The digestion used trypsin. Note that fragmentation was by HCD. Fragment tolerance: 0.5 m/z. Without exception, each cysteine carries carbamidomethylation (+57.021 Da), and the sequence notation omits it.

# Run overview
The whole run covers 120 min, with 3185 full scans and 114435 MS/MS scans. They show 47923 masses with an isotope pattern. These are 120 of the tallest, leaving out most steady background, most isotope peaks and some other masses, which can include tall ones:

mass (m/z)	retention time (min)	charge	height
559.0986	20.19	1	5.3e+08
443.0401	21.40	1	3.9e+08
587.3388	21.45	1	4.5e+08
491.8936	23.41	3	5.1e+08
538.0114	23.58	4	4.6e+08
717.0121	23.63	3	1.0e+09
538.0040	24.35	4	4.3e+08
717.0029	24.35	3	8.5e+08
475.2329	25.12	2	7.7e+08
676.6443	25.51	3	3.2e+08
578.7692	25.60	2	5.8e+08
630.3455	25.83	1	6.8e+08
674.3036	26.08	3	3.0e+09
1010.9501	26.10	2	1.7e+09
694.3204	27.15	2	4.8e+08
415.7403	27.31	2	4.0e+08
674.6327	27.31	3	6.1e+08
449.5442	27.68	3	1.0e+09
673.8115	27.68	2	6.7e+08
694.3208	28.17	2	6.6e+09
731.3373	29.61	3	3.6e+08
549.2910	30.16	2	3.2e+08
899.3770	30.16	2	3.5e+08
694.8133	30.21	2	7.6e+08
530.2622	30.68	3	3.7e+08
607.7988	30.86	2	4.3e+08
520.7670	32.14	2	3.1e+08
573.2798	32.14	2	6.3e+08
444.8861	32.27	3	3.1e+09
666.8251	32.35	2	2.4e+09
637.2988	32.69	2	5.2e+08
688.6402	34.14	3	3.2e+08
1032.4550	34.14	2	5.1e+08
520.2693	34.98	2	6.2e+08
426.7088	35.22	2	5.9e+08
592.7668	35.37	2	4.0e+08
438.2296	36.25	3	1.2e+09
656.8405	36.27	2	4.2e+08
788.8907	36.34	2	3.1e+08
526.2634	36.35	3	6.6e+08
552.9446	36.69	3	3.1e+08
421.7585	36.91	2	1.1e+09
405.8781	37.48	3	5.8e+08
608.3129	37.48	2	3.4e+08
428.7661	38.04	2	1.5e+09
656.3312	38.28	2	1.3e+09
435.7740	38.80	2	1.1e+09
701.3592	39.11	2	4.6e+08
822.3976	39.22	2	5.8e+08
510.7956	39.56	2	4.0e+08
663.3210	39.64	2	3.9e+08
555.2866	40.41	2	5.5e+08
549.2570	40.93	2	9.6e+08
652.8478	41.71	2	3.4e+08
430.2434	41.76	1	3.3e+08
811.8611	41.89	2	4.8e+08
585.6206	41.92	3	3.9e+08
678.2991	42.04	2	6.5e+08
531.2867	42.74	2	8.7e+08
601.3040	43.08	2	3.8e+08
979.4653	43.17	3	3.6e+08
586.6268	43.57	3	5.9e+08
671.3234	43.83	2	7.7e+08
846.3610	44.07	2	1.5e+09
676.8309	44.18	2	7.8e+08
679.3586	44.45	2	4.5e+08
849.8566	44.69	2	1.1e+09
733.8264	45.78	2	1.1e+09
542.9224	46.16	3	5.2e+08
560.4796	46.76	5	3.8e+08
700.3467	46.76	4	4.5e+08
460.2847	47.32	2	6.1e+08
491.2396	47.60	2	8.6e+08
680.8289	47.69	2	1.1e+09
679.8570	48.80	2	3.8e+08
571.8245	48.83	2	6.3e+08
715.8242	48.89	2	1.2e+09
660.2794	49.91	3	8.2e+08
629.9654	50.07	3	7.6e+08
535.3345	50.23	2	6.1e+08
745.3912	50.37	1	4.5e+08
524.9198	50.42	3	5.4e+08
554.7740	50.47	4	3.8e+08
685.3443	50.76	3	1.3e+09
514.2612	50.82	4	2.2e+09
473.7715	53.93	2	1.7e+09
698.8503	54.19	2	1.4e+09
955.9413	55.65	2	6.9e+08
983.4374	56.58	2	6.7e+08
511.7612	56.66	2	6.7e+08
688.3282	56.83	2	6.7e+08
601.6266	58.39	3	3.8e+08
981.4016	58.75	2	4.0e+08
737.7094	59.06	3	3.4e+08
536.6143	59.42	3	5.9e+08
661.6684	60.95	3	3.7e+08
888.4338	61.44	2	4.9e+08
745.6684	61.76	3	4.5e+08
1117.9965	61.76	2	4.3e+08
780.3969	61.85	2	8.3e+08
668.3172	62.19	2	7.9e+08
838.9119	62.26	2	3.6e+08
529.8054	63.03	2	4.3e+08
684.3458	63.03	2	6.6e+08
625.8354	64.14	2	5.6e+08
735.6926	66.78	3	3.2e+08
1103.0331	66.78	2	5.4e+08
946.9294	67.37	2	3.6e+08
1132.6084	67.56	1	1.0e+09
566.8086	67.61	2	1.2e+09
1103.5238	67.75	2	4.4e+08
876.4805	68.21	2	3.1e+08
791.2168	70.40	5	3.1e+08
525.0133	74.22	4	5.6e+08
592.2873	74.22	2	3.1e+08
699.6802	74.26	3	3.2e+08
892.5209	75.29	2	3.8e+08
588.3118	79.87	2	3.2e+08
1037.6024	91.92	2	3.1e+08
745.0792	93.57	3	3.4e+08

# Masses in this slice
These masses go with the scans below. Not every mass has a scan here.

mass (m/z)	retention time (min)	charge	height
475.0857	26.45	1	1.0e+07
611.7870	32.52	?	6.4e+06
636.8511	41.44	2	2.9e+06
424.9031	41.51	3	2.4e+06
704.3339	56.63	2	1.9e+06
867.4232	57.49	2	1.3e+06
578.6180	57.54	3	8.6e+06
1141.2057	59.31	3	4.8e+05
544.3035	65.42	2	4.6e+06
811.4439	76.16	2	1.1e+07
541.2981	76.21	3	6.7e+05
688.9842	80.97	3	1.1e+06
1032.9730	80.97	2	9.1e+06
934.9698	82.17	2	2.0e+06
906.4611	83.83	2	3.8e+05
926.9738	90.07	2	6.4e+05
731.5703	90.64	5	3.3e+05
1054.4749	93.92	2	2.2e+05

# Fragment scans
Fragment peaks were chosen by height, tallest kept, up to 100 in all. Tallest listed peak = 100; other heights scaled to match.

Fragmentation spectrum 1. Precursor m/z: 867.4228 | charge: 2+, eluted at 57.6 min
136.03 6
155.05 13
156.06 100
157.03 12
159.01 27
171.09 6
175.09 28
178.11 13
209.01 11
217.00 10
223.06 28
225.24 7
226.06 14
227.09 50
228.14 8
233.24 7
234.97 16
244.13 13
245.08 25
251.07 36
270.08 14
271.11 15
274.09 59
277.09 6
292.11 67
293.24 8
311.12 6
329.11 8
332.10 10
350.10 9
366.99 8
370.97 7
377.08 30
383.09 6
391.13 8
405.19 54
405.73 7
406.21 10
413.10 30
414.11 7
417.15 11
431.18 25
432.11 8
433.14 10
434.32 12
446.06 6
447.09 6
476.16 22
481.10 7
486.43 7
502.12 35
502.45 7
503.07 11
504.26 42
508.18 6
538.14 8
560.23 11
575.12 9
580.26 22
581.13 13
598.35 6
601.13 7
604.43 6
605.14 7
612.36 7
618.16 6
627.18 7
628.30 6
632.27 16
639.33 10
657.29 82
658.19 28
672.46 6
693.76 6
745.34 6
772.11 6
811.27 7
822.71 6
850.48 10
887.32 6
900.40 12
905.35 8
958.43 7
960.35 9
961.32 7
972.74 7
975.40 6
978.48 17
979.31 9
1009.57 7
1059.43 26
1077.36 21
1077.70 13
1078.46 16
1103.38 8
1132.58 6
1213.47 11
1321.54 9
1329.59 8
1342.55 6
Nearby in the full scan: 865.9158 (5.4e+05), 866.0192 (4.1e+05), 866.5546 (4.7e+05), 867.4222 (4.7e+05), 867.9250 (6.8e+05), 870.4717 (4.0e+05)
Assignments:
155.05  b2+
156.06  y1+
159.01  W immonium
209.01  y2-H2O+
227.09  y2+
274.09  b3-H2O+
292.11  b3+
405.19  b4+
413.10  y3+
414.11  y3+ isotope
504.26  b5+
508.18  y9++
560.23  y4+
604.43  a6+
632.27  b6+
639.33  y5-H2O+
657.29  y5+
658.19  y5+ isotope
900.40  y8+
960.35  b10-H2O+
978.48  b10+
979.31  b10+ isotope
1059.43  b11-H2O+
1077.36  b11+
1213.47  y11-NH3+
1321.54  b13+
1329.59  y12+
Possible sequences:
1. GPHLVQSDGSVPFWAH, probability 0.99

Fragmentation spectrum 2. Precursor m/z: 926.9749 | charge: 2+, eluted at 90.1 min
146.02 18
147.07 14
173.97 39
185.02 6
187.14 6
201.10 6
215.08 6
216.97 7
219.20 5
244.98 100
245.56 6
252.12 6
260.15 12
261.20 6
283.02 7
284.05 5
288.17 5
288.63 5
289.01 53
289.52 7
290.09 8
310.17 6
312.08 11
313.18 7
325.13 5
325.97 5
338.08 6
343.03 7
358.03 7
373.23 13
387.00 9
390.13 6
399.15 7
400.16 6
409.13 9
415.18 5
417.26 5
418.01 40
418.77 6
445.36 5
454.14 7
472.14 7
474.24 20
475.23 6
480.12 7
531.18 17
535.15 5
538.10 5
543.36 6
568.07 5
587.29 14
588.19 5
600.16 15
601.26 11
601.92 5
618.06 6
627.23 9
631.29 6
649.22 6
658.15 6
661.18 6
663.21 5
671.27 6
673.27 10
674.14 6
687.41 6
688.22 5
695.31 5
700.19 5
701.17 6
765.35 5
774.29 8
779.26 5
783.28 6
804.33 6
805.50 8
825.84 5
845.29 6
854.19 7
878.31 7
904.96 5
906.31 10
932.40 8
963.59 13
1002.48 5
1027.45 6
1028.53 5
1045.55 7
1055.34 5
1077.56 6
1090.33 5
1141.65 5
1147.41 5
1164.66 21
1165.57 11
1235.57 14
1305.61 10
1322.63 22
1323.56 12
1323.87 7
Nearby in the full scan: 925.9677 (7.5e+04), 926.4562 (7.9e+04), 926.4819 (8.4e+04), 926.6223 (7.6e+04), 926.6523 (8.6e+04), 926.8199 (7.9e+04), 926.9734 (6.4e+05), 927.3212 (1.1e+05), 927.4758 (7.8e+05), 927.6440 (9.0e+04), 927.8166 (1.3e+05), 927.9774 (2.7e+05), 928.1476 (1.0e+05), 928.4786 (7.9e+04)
Assignments:
146.02  a1+
147.07  y1+
173.97  b1+
260.15  y2+
289.01  b2+
373.23  y3+
390.13  a3+
418.01  b3+
474.24  y4+
475.23  y4+ isotope
531.18  b4+
587.29  y5+
588.19  y5+ isotope
600.16  b5-H2O+
661.18  a6+
671.27  b6-H2O+
805.50  y7+
963.59  y9+
1077.56  y10+
1164.66  y11+
1165.57  y11+ isotope
1235.57  y12+
1305.61  y13-NH3+
1322.63  y13+
1323.56  y13+ isotope
Possible sequences:
1. (ac)-MDELSASNGTFALTLLK, probability 0.99

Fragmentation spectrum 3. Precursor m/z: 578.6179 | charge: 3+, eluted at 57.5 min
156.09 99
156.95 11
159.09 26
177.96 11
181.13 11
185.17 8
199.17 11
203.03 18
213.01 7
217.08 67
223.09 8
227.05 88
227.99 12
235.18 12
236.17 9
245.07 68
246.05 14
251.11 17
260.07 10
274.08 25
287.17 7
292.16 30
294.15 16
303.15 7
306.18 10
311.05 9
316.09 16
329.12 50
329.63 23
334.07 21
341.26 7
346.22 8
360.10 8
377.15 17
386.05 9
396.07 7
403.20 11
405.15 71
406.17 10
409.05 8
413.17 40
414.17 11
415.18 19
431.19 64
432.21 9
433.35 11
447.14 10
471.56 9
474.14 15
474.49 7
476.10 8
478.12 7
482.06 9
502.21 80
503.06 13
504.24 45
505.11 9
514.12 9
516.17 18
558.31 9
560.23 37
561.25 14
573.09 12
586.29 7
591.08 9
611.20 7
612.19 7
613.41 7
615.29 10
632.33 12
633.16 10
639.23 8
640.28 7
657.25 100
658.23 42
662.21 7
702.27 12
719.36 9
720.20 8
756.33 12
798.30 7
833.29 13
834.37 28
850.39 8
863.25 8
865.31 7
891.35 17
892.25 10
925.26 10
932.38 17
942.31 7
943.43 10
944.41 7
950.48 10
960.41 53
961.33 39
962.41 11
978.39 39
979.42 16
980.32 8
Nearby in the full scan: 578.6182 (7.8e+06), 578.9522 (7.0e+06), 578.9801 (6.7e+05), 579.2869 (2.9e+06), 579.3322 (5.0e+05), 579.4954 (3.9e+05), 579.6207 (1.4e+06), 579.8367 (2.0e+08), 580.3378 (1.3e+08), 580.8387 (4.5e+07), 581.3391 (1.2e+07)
Same neutral mass as scan 1, at another charge and at about the same time. Shared peaks include that scan's b5+, b6+, b10+, y1+, y2+, y3+, y4+ and y5+.
Assignments:
156.09  y1+
159.09  W immonium
203.03  b4++
227.05  y2+
274.08  b3-H2O+
292.16  b3+
329.12  y5++
360.10  b7++
377.15  a4+
405.15  b4+
406.17  b4+ isotope
413.17  y3+
414.17  y3+ isotope
504.24  b5+
505.11  b5+ isotope
560.23  y4+
561.25  y4+ isotope
615.29  b6-NH3+
632.33  b6+
639.23  y5-H2O+
657.25  y5+
658.23  y5+ isotope
702.27  b7-NH3+
719.36  b7+
756.33  y6+
834.37  b8+
891.35  b9+
892.25  b9+ isotope
960.41  b10-H2O+
961.33  b10-H2O+ isotope
978.39  b10+
979.42  b10+ isotope
Possible sequences:
1. GPHLVQSDGSVPFWAH, probability 0.99

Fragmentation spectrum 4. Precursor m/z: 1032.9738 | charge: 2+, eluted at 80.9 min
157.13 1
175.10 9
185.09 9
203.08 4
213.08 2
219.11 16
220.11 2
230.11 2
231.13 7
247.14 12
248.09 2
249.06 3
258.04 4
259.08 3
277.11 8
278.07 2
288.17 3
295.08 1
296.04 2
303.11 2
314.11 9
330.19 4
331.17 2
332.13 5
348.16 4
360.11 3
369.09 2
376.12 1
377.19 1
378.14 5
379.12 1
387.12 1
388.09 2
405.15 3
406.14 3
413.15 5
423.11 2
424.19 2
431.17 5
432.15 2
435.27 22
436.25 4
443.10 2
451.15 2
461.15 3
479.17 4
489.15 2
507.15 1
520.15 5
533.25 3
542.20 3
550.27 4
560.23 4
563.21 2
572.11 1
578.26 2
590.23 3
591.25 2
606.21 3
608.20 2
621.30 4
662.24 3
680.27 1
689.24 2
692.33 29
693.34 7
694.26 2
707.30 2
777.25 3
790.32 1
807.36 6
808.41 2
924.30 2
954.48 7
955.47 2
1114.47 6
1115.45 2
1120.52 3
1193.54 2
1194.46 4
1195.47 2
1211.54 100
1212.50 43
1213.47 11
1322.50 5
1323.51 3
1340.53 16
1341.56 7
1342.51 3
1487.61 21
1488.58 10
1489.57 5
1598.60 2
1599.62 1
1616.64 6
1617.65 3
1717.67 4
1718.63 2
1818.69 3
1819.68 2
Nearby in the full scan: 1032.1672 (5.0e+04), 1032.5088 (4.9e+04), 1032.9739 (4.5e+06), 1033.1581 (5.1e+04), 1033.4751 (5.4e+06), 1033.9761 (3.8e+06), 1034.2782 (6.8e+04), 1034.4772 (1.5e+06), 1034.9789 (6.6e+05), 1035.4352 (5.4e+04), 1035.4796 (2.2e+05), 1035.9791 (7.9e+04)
Assignments:
175.10  y1+
219.11  a2+
247.14  b2+
288.17  y2+
330.19  b3-H2O+
348.16  b3+
431.17  b4-H2O+
432.15  b4-H2O+ isotope
435.27  y3+
436.25  y3+ isotope
533.25  y4-NH3+
560.23  b5-H2O+
578.26  b5+
606.21  y10++
621.30  y5+
692.33  y6+
693.34  y6+ isotope
707.30  b6-H2O+
807.36  y7+
808.41  y7+ isotope
954.48  y8+
955.47  y8+ isotope
1114.47  y9+
1115.45  y9+ isotope
1193.54  y10-H2O+
1194.46  y10-NH3+
1195.47  y10-NH3+ isotope
1211.54  y10+
1212.50  y10+ isotope
1322.50  y11-H2O+
1340.53  y11+
1341.56  y11+ isotope
1487.61  y12+
1488.58  y12+ isotope
1616.64  y13+
1617.65  y13+ isotope
1717.67  y14+
1718.63  y14+ isotope
1818.69  y15+
1819.68  y15+ isotope
Possible sequences:
1. FVTTEFEPCFDAADFIR, probability 0.99

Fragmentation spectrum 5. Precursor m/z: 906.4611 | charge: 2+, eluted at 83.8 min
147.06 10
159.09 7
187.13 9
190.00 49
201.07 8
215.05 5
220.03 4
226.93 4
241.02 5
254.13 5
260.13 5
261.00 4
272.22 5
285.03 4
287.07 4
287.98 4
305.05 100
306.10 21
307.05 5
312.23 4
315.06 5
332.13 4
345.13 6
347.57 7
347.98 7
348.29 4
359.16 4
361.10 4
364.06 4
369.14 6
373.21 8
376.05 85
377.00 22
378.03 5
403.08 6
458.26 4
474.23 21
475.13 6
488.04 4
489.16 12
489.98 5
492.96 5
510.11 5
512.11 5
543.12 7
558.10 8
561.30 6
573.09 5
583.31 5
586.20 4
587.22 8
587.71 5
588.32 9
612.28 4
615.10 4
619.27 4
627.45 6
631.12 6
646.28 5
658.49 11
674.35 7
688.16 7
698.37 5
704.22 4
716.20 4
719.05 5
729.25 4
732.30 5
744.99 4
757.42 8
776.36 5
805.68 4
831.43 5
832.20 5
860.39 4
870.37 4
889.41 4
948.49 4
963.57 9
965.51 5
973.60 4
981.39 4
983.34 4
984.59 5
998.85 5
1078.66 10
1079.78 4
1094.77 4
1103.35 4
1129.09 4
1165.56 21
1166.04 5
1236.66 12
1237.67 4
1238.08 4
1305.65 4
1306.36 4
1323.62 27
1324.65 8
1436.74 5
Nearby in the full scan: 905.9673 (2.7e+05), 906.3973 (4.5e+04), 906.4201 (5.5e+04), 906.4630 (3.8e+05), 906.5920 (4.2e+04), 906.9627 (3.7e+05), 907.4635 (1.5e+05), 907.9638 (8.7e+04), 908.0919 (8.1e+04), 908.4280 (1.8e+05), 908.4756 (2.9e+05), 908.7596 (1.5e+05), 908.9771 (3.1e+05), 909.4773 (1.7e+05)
Relative to scan 2, the neutral mass is about 41.03 Da lighter. Shared peaks include scan 2's y1+, y2+, y3+, y4+ and y9+.
Assignments:
147.06  y1+
260.13  y2+
347.98  a3+
373.21  y3+
376.05  b3+
377.00  b3+ isotope
474.23  y4+
475.13  y4+ isotope
489.16  b4+
489.98  b4+ isotope
558.10  b5-H2O+
583.31  y11++
658.49  y6+
716.20  b7-H2O+
963.57  y9+
1078.66  y10+
1079.78  y10+ isotope
1165.56  y11+
1236.66  y12+
1237.67  y12+ isotope
1305.65  y13-H2O+
1323.62  y13+
1324.65  y13+ isotope
1436.74  y14+
Possible sequences:
1. MDELSASN(deam)GTFALTLLK, probability 0.99

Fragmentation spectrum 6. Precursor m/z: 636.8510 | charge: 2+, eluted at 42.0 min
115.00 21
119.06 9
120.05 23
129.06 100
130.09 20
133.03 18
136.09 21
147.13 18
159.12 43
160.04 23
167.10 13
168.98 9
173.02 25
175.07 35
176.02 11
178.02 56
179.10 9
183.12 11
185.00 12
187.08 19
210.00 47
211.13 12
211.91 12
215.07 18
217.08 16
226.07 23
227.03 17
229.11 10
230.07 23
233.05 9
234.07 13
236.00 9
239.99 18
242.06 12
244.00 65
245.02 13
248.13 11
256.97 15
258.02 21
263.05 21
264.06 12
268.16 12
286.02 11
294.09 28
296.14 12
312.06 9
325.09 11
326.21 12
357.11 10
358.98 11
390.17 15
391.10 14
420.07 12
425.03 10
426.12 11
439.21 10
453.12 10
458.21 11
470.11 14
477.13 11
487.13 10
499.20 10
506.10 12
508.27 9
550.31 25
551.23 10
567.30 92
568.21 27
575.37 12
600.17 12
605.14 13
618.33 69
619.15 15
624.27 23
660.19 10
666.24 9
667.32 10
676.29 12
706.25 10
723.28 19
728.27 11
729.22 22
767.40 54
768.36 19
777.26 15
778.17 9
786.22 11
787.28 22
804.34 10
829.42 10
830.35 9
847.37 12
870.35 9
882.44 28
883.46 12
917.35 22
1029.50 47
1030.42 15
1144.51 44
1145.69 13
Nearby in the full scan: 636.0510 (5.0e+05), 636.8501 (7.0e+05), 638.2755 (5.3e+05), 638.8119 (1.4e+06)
Assignments:
120.05  F immonium
175.07  y1+
226.07  b2-H2O+
244.00  b2+
391.10  b3+
470.11  y4+
506.10  b4+
567.30  y5+
568.21  y5+ isotope
706.25  b6+
767.40  y7+
768.36  y7+ isotope
882.44  y8+
883.46  y8+ isotope
1029.50  y9+
1030.42  y9+ isotope
1144.51  y10+
1145.69  y10+ isotope
Possible sequences:
1. KDFDTVPPVVR, probability 0.99

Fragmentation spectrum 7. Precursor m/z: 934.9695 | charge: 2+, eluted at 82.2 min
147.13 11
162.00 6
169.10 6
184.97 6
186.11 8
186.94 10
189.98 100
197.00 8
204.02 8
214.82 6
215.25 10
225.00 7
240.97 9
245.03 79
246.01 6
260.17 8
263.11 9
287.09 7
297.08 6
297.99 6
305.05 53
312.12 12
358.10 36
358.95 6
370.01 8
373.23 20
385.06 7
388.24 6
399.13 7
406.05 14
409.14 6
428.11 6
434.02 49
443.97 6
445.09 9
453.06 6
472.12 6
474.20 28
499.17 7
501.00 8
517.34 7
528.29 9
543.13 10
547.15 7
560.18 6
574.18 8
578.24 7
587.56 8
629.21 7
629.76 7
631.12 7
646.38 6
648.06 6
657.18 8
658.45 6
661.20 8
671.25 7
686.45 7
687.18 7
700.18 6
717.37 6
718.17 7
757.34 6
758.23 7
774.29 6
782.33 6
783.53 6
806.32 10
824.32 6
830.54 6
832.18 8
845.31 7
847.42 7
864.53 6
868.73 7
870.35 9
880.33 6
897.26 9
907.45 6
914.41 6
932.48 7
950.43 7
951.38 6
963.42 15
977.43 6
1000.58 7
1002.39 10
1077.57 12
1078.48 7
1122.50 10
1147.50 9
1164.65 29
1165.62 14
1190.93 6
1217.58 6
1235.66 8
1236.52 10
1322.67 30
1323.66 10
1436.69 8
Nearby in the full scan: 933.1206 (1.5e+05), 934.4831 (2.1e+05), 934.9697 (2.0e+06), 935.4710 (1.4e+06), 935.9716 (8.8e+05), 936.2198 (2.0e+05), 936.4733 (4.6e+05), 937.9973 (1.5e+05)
Compared with scan 2, the neutral mass is about 15.99 Da heavier. The peaks in common include that scan's y1+, y2+, y3+, y4+, y10+, y11+, y12+ and y13+. Shifted by that mass: scan 2's b1+ to 189.98, b2+ to 305.05, b3+ to 434.02, b4+ to 547.15.
Assignments:
147.13  y1+
162.00  a1+
189.98  b1+
260.17  y2+
287.09  b2-H2O+
305.05  b2+
373.23  y3+
406.05  a3+
434.02  b3+
474.20  y4+
547.15  b4+
658.45  y6+
687.18  b6-H2O+
774.29  b7-H2O+
963.42  y9+ or b9+
1077.57  y10+
1078.48  y10+ isotope
1147.50  y11-NH3+
1164.65  y11+
1165.62  y11+ isotope
1217.58  y12-H2O+
1235.66  y12+
1322.67  y13+
1323.66  y13+ isotope
Possible sequences:
1. (ac)-M(ox)DELSASNGTFALTLLK, probability 0.99

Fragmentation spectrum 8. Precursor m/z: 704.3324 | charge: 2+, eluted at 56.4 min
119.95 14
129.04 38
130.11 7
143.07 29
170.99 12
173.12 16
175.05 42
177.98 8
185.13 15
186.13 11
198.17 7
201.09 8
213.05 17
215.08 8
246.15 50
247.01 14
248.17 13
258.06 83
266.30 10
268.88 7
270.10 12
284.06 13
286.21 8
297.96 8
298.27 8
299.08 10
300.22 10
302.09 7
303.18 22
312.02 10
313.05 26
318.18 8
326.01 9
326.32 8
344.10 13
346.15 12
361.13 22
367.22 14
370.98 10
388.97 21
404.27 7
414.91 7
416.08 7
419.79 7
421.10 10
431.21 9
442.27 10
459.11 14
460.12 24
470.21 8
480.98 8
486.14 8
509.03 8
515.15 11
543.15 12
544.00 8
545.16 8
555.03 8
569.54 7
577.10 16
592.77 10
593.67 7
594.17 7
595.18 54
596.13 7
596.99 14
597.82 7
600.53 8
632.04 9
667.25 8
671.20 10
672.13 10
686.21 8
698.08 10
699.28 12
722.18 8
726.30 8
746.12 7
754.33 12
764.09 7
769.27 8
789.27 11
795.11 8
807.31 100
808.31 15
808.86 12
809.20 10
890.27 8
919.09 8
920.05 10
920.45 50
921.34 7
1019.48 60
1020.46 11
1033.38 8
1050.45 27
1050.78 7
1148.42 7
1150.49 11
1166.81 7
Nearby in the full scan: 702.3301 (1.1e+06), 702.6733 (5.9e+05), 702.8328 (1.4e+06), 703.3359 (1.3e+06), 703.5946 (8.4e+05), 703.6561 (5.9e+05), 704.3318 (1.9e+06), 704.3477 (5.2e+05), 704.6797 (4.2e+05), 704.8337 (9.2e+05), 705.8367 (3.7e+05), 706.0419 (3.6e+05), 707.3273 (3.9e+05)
Assignments:
119.95  F immonium
143.07  b2+
175.05  y1+
246.15  y2+
258.06  b3+
344.10  y3-NH3+
361.13  y3+
388.97  b4+
404.27  y7++
460.12  a5+
470.21  b5-H2O+
595.18  y5+
596.13  y5+ isotope
789.27  y7-H2O+
807.31  y7+
808.31  y7+ isotope
920.45  y8+
921.34  y8+ isotope
1019.48  y9+
1020.46  y9+ isotope
1150.49  y10+
Possible sequences:
1. AADMVLPDSFDAR, probability 0.99

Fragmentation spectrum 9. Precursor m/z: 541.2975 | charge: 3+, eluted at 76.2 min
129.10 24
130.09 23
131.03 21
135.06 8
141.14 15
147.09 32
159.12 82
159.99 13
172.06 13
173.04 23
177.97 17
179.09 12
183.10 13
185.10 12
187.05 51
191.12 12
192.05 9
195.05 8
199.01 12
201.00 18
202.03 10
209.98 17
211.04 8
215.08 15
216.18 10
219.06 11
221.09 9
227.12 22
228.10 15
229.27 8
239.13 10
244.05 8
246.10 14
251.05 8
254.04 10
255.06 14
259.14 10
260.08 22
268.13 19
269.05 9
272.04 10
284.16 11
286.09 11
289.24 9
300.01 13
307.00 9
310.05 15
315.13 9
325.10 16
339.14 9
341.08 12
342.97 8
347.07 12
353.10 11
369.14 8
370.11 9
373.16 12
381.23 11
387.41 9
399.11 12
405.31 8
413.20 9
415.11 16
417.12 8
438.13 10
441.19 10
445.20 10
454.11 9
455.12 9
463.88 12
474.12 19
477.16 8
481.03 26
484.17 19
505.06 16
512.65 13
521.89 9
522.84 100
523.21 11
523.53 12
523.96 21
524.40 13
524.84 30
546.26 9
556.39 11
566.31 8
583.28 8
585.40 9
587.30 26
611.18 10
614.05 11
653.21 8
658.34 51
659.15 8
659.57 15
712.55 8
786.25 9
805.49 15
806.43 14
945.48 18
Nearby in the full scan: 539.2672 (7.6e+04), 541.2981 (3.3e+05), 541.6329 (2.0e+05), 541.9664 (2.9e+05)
Assignments:
147.09  y1+
159.12  a2+
187.05  b2+ or y3++
260.08  y2+
272.04  a3+
300.01  b3+
373.16  y3+
587.30  y5+
658.34  y6+
805.49  y7+
Possible sequences:
1. DALSASNGTFALTLLK, probability 0.99

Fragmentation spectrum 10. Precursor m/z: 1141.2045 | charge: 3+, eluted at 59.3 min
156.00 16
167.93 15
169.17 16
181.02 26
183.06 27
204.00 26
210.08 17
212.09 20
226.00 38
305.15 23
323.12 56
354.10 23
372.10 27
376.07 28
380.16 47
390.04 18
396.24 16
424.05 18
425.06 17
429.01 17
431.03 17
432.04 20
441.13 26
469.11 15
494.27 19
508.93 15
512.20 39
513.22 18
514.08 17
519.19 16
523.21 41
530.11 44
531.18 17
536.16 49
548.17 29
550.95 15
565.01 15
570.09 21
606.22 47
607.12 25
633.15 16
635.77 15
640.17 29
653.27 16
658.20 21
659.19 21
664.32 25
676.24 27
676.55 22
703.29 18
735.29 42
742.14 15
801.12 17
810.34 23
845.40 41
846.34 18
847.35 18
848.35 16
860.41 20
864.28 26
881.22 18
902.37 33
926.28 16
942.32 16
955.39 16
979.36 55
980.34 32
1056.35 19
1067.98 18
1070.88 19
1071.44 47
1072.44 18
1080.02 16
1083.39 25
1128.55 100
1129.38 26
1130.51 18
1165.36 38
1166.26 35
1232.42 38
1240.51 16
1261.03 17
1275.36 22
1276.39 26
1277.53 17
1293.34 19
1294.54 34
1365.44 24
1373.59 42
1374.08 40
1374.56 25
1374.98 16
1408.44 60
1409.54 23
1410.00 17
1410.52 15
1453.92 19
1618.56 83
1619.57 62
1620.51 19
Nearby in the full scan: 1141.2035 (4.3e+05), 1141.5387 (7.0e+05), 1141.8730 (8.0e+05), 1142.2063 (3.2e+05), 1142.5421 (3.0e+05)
Assignments:
204.00  a3+
305.15  y3+
372.10  b5-H2O+
376.07  y4+
390.04  b5+
530.11  b7-H2O+
531.18  b7-H2O+ isotope
536.16  y5+
548.17  b7+
658.20  b8-H2O+
664.32  y6+
676.24  b8+
735.29  y7+
810.34  b18++
845.40  y15++
864.28  y8+
902.37  b20++ or b10+
979.36  y9+
980.34  y9+ isotope
1056.35  b12+
1071.44  y20++
1165.36  y10+
1232.42  y23++
1261.03  y24++
1276.39  y11-NH3+
1277.53  y11-NH3+ isotope
1293.34  y11+
1373.59  y26++
1408.44  y12+
1409.54  y12+ isotope
1618.56  y14+
1619.57  y14+ isotope
Possible sequences:
1. SGSGTSAQPEGPPKPPGSLAPLDQWDEAQCASAK, probability 0.99

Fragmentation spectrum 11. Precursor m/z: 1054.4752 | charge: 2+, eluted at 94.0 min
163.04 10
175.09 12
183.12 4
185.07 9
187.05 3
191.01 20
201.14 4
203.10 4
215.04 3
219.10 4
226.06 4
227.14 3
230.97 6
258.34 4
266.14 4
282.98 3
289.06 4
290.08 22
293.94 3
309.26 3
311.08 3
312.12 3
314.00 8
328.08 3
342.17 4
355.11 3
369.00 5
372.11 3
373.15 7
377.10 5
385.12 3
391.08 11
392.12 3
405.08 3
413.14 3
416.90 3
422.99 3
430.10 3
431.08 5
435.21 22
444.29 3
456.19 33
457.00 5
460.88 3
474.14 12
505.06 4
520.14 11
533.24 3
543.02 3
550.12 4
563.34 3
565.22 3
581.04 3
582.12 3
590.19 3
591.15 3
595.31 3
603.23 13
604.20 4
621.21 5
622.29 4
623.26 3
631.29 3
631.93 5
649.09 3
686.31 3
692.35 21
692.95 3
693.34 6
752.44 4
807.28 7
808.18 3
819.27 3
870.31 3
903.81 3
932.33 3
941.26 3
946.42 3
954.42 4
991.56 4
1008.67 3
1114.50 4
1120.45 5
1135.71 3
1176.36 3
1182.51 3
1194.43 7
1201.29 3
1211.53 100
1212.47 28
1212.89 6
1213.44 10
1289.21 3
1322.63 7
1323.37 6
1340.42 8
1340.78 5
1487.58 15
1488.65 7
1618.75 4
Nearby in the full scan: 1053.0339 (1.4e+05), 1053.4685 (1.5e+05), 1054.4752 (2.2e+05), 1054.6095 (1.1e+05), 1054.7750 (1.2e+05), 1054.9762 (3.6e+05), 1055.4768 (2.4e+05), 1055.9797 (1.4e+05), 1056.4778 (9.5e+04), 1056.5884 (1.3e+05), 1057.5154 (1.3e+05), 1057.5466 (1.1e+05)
Against scan 4, this peptide measures about 43.00 Da heavier. The peaks in common include that scan's y1+, y3+, y6+, y7+, y8+, y9+, y10+ and y11+. Moved by the same mass: scan 4's b2+ to 290.08, b3+ to 391.08.
Assignments:
163.04  a1+
175.09  y1+
191.01  b1+
290.08  b2+
373.15  b3-H2O+
391.08  b3+
392.12  b3+ isotope
435.21  y3+
474.14  b4-H2O+
533.24  y4-NH3+
603.23  b5-H2O+ or y5-H2O+
692.35  y6+
807.28  y7+
808.18  y7+ isotope
954.42  y8+
1114.50  y9+
1194.43  y10-NH3+
1211.53  y10+
1212.47  y10+ isotope
1340.42  y11+
1487.58  y12+ or b12+
Possible sequences:
1. (carb)-FVTTEFEPCFDAADFIR, probability 0.90

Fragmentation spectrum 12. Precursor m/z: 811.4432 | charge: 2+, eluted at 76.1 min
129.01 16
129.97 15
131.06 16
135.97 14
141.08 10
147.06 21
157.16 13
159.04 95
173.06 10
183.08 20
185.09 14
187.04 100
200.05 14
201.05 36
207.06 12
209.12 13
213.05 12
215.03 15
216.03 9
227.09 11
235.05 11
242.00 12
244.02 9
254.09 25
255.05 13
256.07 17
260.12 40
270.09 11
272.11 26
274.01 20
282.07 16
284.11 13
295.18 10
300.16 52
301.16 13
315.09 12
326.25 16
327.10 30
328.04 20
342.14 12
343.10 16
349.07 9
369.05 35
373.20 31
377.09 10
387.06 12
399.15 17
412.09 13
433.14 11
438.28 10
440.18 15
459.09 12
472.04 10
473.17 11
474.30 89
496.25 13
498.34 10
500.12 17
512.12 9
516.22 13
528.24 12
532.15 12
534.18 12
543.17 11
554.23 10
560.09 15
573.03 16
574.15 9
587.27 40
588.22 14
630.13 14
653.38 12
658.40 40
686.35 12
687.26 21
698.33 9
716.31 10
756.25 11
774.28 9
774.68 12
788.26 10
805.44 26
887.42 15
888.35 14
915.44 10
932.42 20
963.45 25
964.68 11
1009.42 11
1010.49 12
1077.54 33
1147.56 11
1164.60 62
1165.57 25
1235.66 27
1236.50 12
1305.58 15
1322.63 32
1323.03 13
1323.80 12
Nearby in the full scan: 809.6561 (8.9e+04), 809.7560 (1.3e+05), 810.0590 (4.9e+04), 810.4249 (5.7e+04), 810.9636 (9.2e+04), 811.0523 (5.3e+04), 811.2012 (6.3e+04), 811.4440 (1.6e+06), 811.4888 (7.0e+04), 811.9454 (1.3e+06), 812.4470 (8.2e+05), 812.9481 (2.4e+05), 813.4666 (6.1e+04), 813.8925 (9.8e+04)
The same neutral mass as scan 9, in a different charge state and at about the same time. Shared peaks include scan 9's b3+, y1+, y2+, y3+, y5+, y6+ and y7+.
Assignments:
129.01  y1-H2O+
147.06  y1+
159.04  a2+
187.04  b2+
260.12  y2+
272.11  a3+
282.07  b3-H2O+
300.16  b3+
369.05  b4-H2O+
373.20  y3+
387.06  b4+
440.18  b5-H2O+
474.30  y4+
587.27  y5+
588.22  y5+ isotope
658.40  y6+
698.33  b8-H2O+
716.31  b8+
805.44  y7+
963.45  y9+
1077.54  y10+
1147.56  y11-NH3+
1164.60  y11+
1165.57  y11+ isotope
1235.66  y12+
1236.50  y12+ isotope
1322.63  y13+
Possible sequences:
1. DALSASNGTFALTLLK, probability 0.99

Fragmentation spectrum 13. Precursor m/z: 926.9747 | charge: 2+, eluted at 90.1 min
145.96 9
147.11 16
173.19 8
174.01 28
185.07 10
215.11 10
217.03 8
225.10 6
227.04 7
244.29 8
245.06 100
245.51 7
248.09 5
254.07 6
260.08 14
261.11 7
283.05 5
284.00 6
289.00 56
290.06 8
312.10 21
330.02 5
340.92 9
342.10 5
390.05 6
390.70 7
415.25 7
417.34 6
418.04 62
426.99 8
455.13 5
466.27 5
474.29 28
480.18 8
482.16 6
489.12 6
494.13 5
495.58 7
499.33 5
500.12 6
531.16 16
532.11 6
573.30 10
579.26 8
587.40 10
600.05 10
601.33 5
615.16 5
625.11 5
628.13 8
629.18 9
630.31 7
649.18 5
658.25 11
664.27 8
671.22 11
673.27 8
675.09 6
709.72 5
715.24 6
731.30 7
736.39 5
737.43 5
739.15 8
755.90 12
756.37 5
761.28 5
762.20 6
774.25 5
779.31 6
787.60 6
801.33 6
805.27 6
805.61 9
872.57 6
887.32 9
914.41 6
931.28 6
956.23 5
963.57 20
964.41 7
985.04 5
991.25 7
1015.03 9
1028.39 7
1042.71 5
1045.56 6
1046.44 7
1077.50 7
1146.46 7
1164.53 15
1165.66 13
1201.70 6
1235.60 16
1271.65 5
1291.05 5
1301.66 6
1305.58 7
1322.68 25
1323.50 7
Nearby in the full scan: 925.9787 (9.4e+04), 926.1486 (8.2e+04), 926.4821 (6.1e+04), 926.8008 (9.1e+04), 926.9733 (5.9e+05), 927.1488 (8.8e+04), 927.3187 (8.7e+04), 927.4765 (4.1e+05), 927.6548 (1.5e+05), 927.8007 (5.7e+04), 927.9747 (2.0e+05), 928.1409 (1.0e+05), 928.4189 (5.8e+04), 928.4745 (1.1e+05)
Same precursor as scan 2 and at about the same time. Recurring here: that scan's y4+, y5+, y7+, y9+, y10+, y11+, y12+ and y13+.
Assignments:
145.96  a1+
147.11  y1+
174.01  b1+
260.08  y2+
289.00  b2+
390.05  a3+
418.04  b3+
474.29  y4+
531.16  b4+
532.11  b4+ isotope
587.40  y5+
600.05  b5-H2O+
671.22  b6-H2O+
805.61  y7+
963.57  y9+
964.41  y9+ isotope
1077.50  y10+
1164.53  y11+
1165.66  y11+ isotope
1235.60  y12+
1322.68  y13+
1323.50  y13+ isotope
Possible sequences:
1. (ac)-MDELSASNGTFALTLLK, probability 0.99

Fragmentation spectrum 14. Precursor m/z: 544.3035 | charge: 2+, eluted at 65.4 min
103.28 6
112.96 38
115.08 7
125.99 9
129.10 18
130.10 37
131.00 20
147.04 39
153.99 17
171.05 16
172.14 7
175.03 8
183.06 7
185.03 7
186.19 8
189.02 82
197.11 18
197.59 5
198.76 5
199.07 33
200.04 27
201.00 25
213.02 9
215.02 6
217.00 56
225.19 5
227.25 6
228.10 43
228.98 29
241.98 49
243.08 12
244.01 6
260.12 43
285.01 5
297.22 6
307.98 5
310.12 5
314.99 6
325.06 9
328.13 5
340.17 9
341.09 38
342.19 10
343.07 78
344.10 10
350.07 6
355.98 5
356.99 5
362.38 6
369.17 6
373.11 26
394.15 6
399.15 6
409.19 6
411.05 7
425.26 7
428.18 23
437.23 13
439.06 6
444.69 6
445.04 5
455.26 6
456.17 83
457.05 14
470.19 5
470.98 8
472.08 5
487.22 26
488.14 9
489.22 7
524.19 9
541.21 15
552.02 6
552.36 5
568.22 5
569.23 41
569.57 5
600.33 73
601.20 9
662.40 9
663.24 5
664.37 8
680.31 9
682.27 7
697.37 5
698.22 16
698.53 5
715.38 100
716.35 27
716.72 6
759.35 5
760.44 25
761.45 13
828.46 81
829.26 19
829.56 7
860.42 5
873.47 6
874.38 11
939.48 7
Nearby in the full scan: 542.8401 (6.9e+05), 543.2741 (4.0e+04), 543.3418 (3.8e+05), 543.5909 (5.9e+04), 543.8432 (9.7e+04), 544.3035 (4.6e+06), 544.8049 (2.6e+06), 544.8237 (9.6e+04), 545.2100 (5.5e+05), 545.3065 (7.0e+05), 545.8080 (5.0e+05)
Assignments: nothing assigned
Possible sequences: no confident match

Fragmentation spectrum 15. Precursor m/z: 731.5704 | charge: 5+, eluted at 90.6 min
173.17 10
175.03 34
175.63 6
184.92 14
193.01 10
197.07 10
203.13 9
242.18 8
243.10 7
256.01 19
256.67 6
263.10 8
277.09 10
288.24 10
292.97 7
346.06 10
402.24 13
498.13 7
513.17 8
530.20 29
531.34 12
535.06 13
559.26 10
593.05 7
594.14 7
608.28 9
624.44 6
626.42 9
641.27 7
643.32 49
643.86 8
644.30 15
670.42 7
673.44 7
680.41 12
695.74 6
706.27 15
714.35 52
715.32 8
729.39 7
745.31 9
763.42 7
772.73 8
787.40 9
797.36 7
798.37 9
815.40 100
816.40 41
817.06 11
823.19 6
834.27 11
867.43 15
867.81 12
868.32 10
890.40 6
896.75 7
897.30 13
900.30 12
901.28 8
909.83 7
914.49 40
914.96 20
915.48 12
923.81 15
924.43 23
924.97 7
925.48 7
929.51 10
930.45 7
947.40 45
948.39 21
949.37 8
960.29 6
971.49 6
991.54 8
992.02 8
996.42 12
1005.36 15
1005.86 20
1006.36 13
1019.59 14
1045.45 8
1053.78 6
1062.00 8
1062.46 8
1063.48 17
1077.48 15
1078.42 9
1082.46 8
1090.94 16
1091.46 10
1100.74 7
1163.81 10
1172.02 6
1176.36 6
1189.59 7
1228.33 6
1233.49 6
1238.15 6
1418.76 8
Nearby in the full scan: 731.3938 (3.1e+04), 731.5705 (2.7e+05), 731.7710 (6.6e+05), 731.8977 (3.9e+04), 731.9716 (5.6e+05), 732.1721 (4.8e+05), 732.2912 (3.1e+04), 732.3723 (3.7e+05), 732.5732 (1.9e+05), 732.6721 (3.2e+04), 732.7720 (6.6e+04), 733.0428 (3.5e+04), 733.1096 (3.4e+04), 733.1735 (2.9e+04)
Assignments: nothing assigned
Possible sequences: no reliable match

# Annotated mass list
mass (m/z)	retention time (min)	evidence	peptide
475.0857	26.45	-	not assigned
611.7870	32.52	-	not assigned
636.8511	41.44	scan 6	KDFDTVPPVVR
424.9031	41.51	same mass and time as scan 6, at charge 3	KDFDTVPPVVR
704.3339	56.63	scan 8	AADMVLPDSFDAR
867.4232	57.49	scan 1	GPHLVQSDGSVPFWAH
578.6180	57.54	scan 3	GPHLVQSDGSVPFWAH
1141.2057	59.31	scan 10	SGSGTSAQPEGPPKPPGSLAPLDQWDEAQCASAK
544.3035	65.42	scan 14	not assigned
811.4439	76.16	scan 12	DALSASNGTFALTLLK
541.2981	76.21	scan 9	DALSASNGTFALTLLK
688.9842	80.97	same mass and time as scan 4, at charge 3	FVTTEFEPCFDAADFIR
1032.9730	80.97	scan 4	FVTTEFEPCFDAADFIR
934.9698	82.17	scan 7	(ac)-M(ox)DELSASNGTFALTLLK
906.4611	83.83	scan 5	MDELSASN(deam)GTFALTLLK
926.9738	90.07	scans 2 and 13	(ac)-MDELSASNGTFALTLLK
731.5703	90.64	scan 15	not assigned
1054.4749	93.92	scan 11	(carb)-FVTTEFEPCFDAADFIR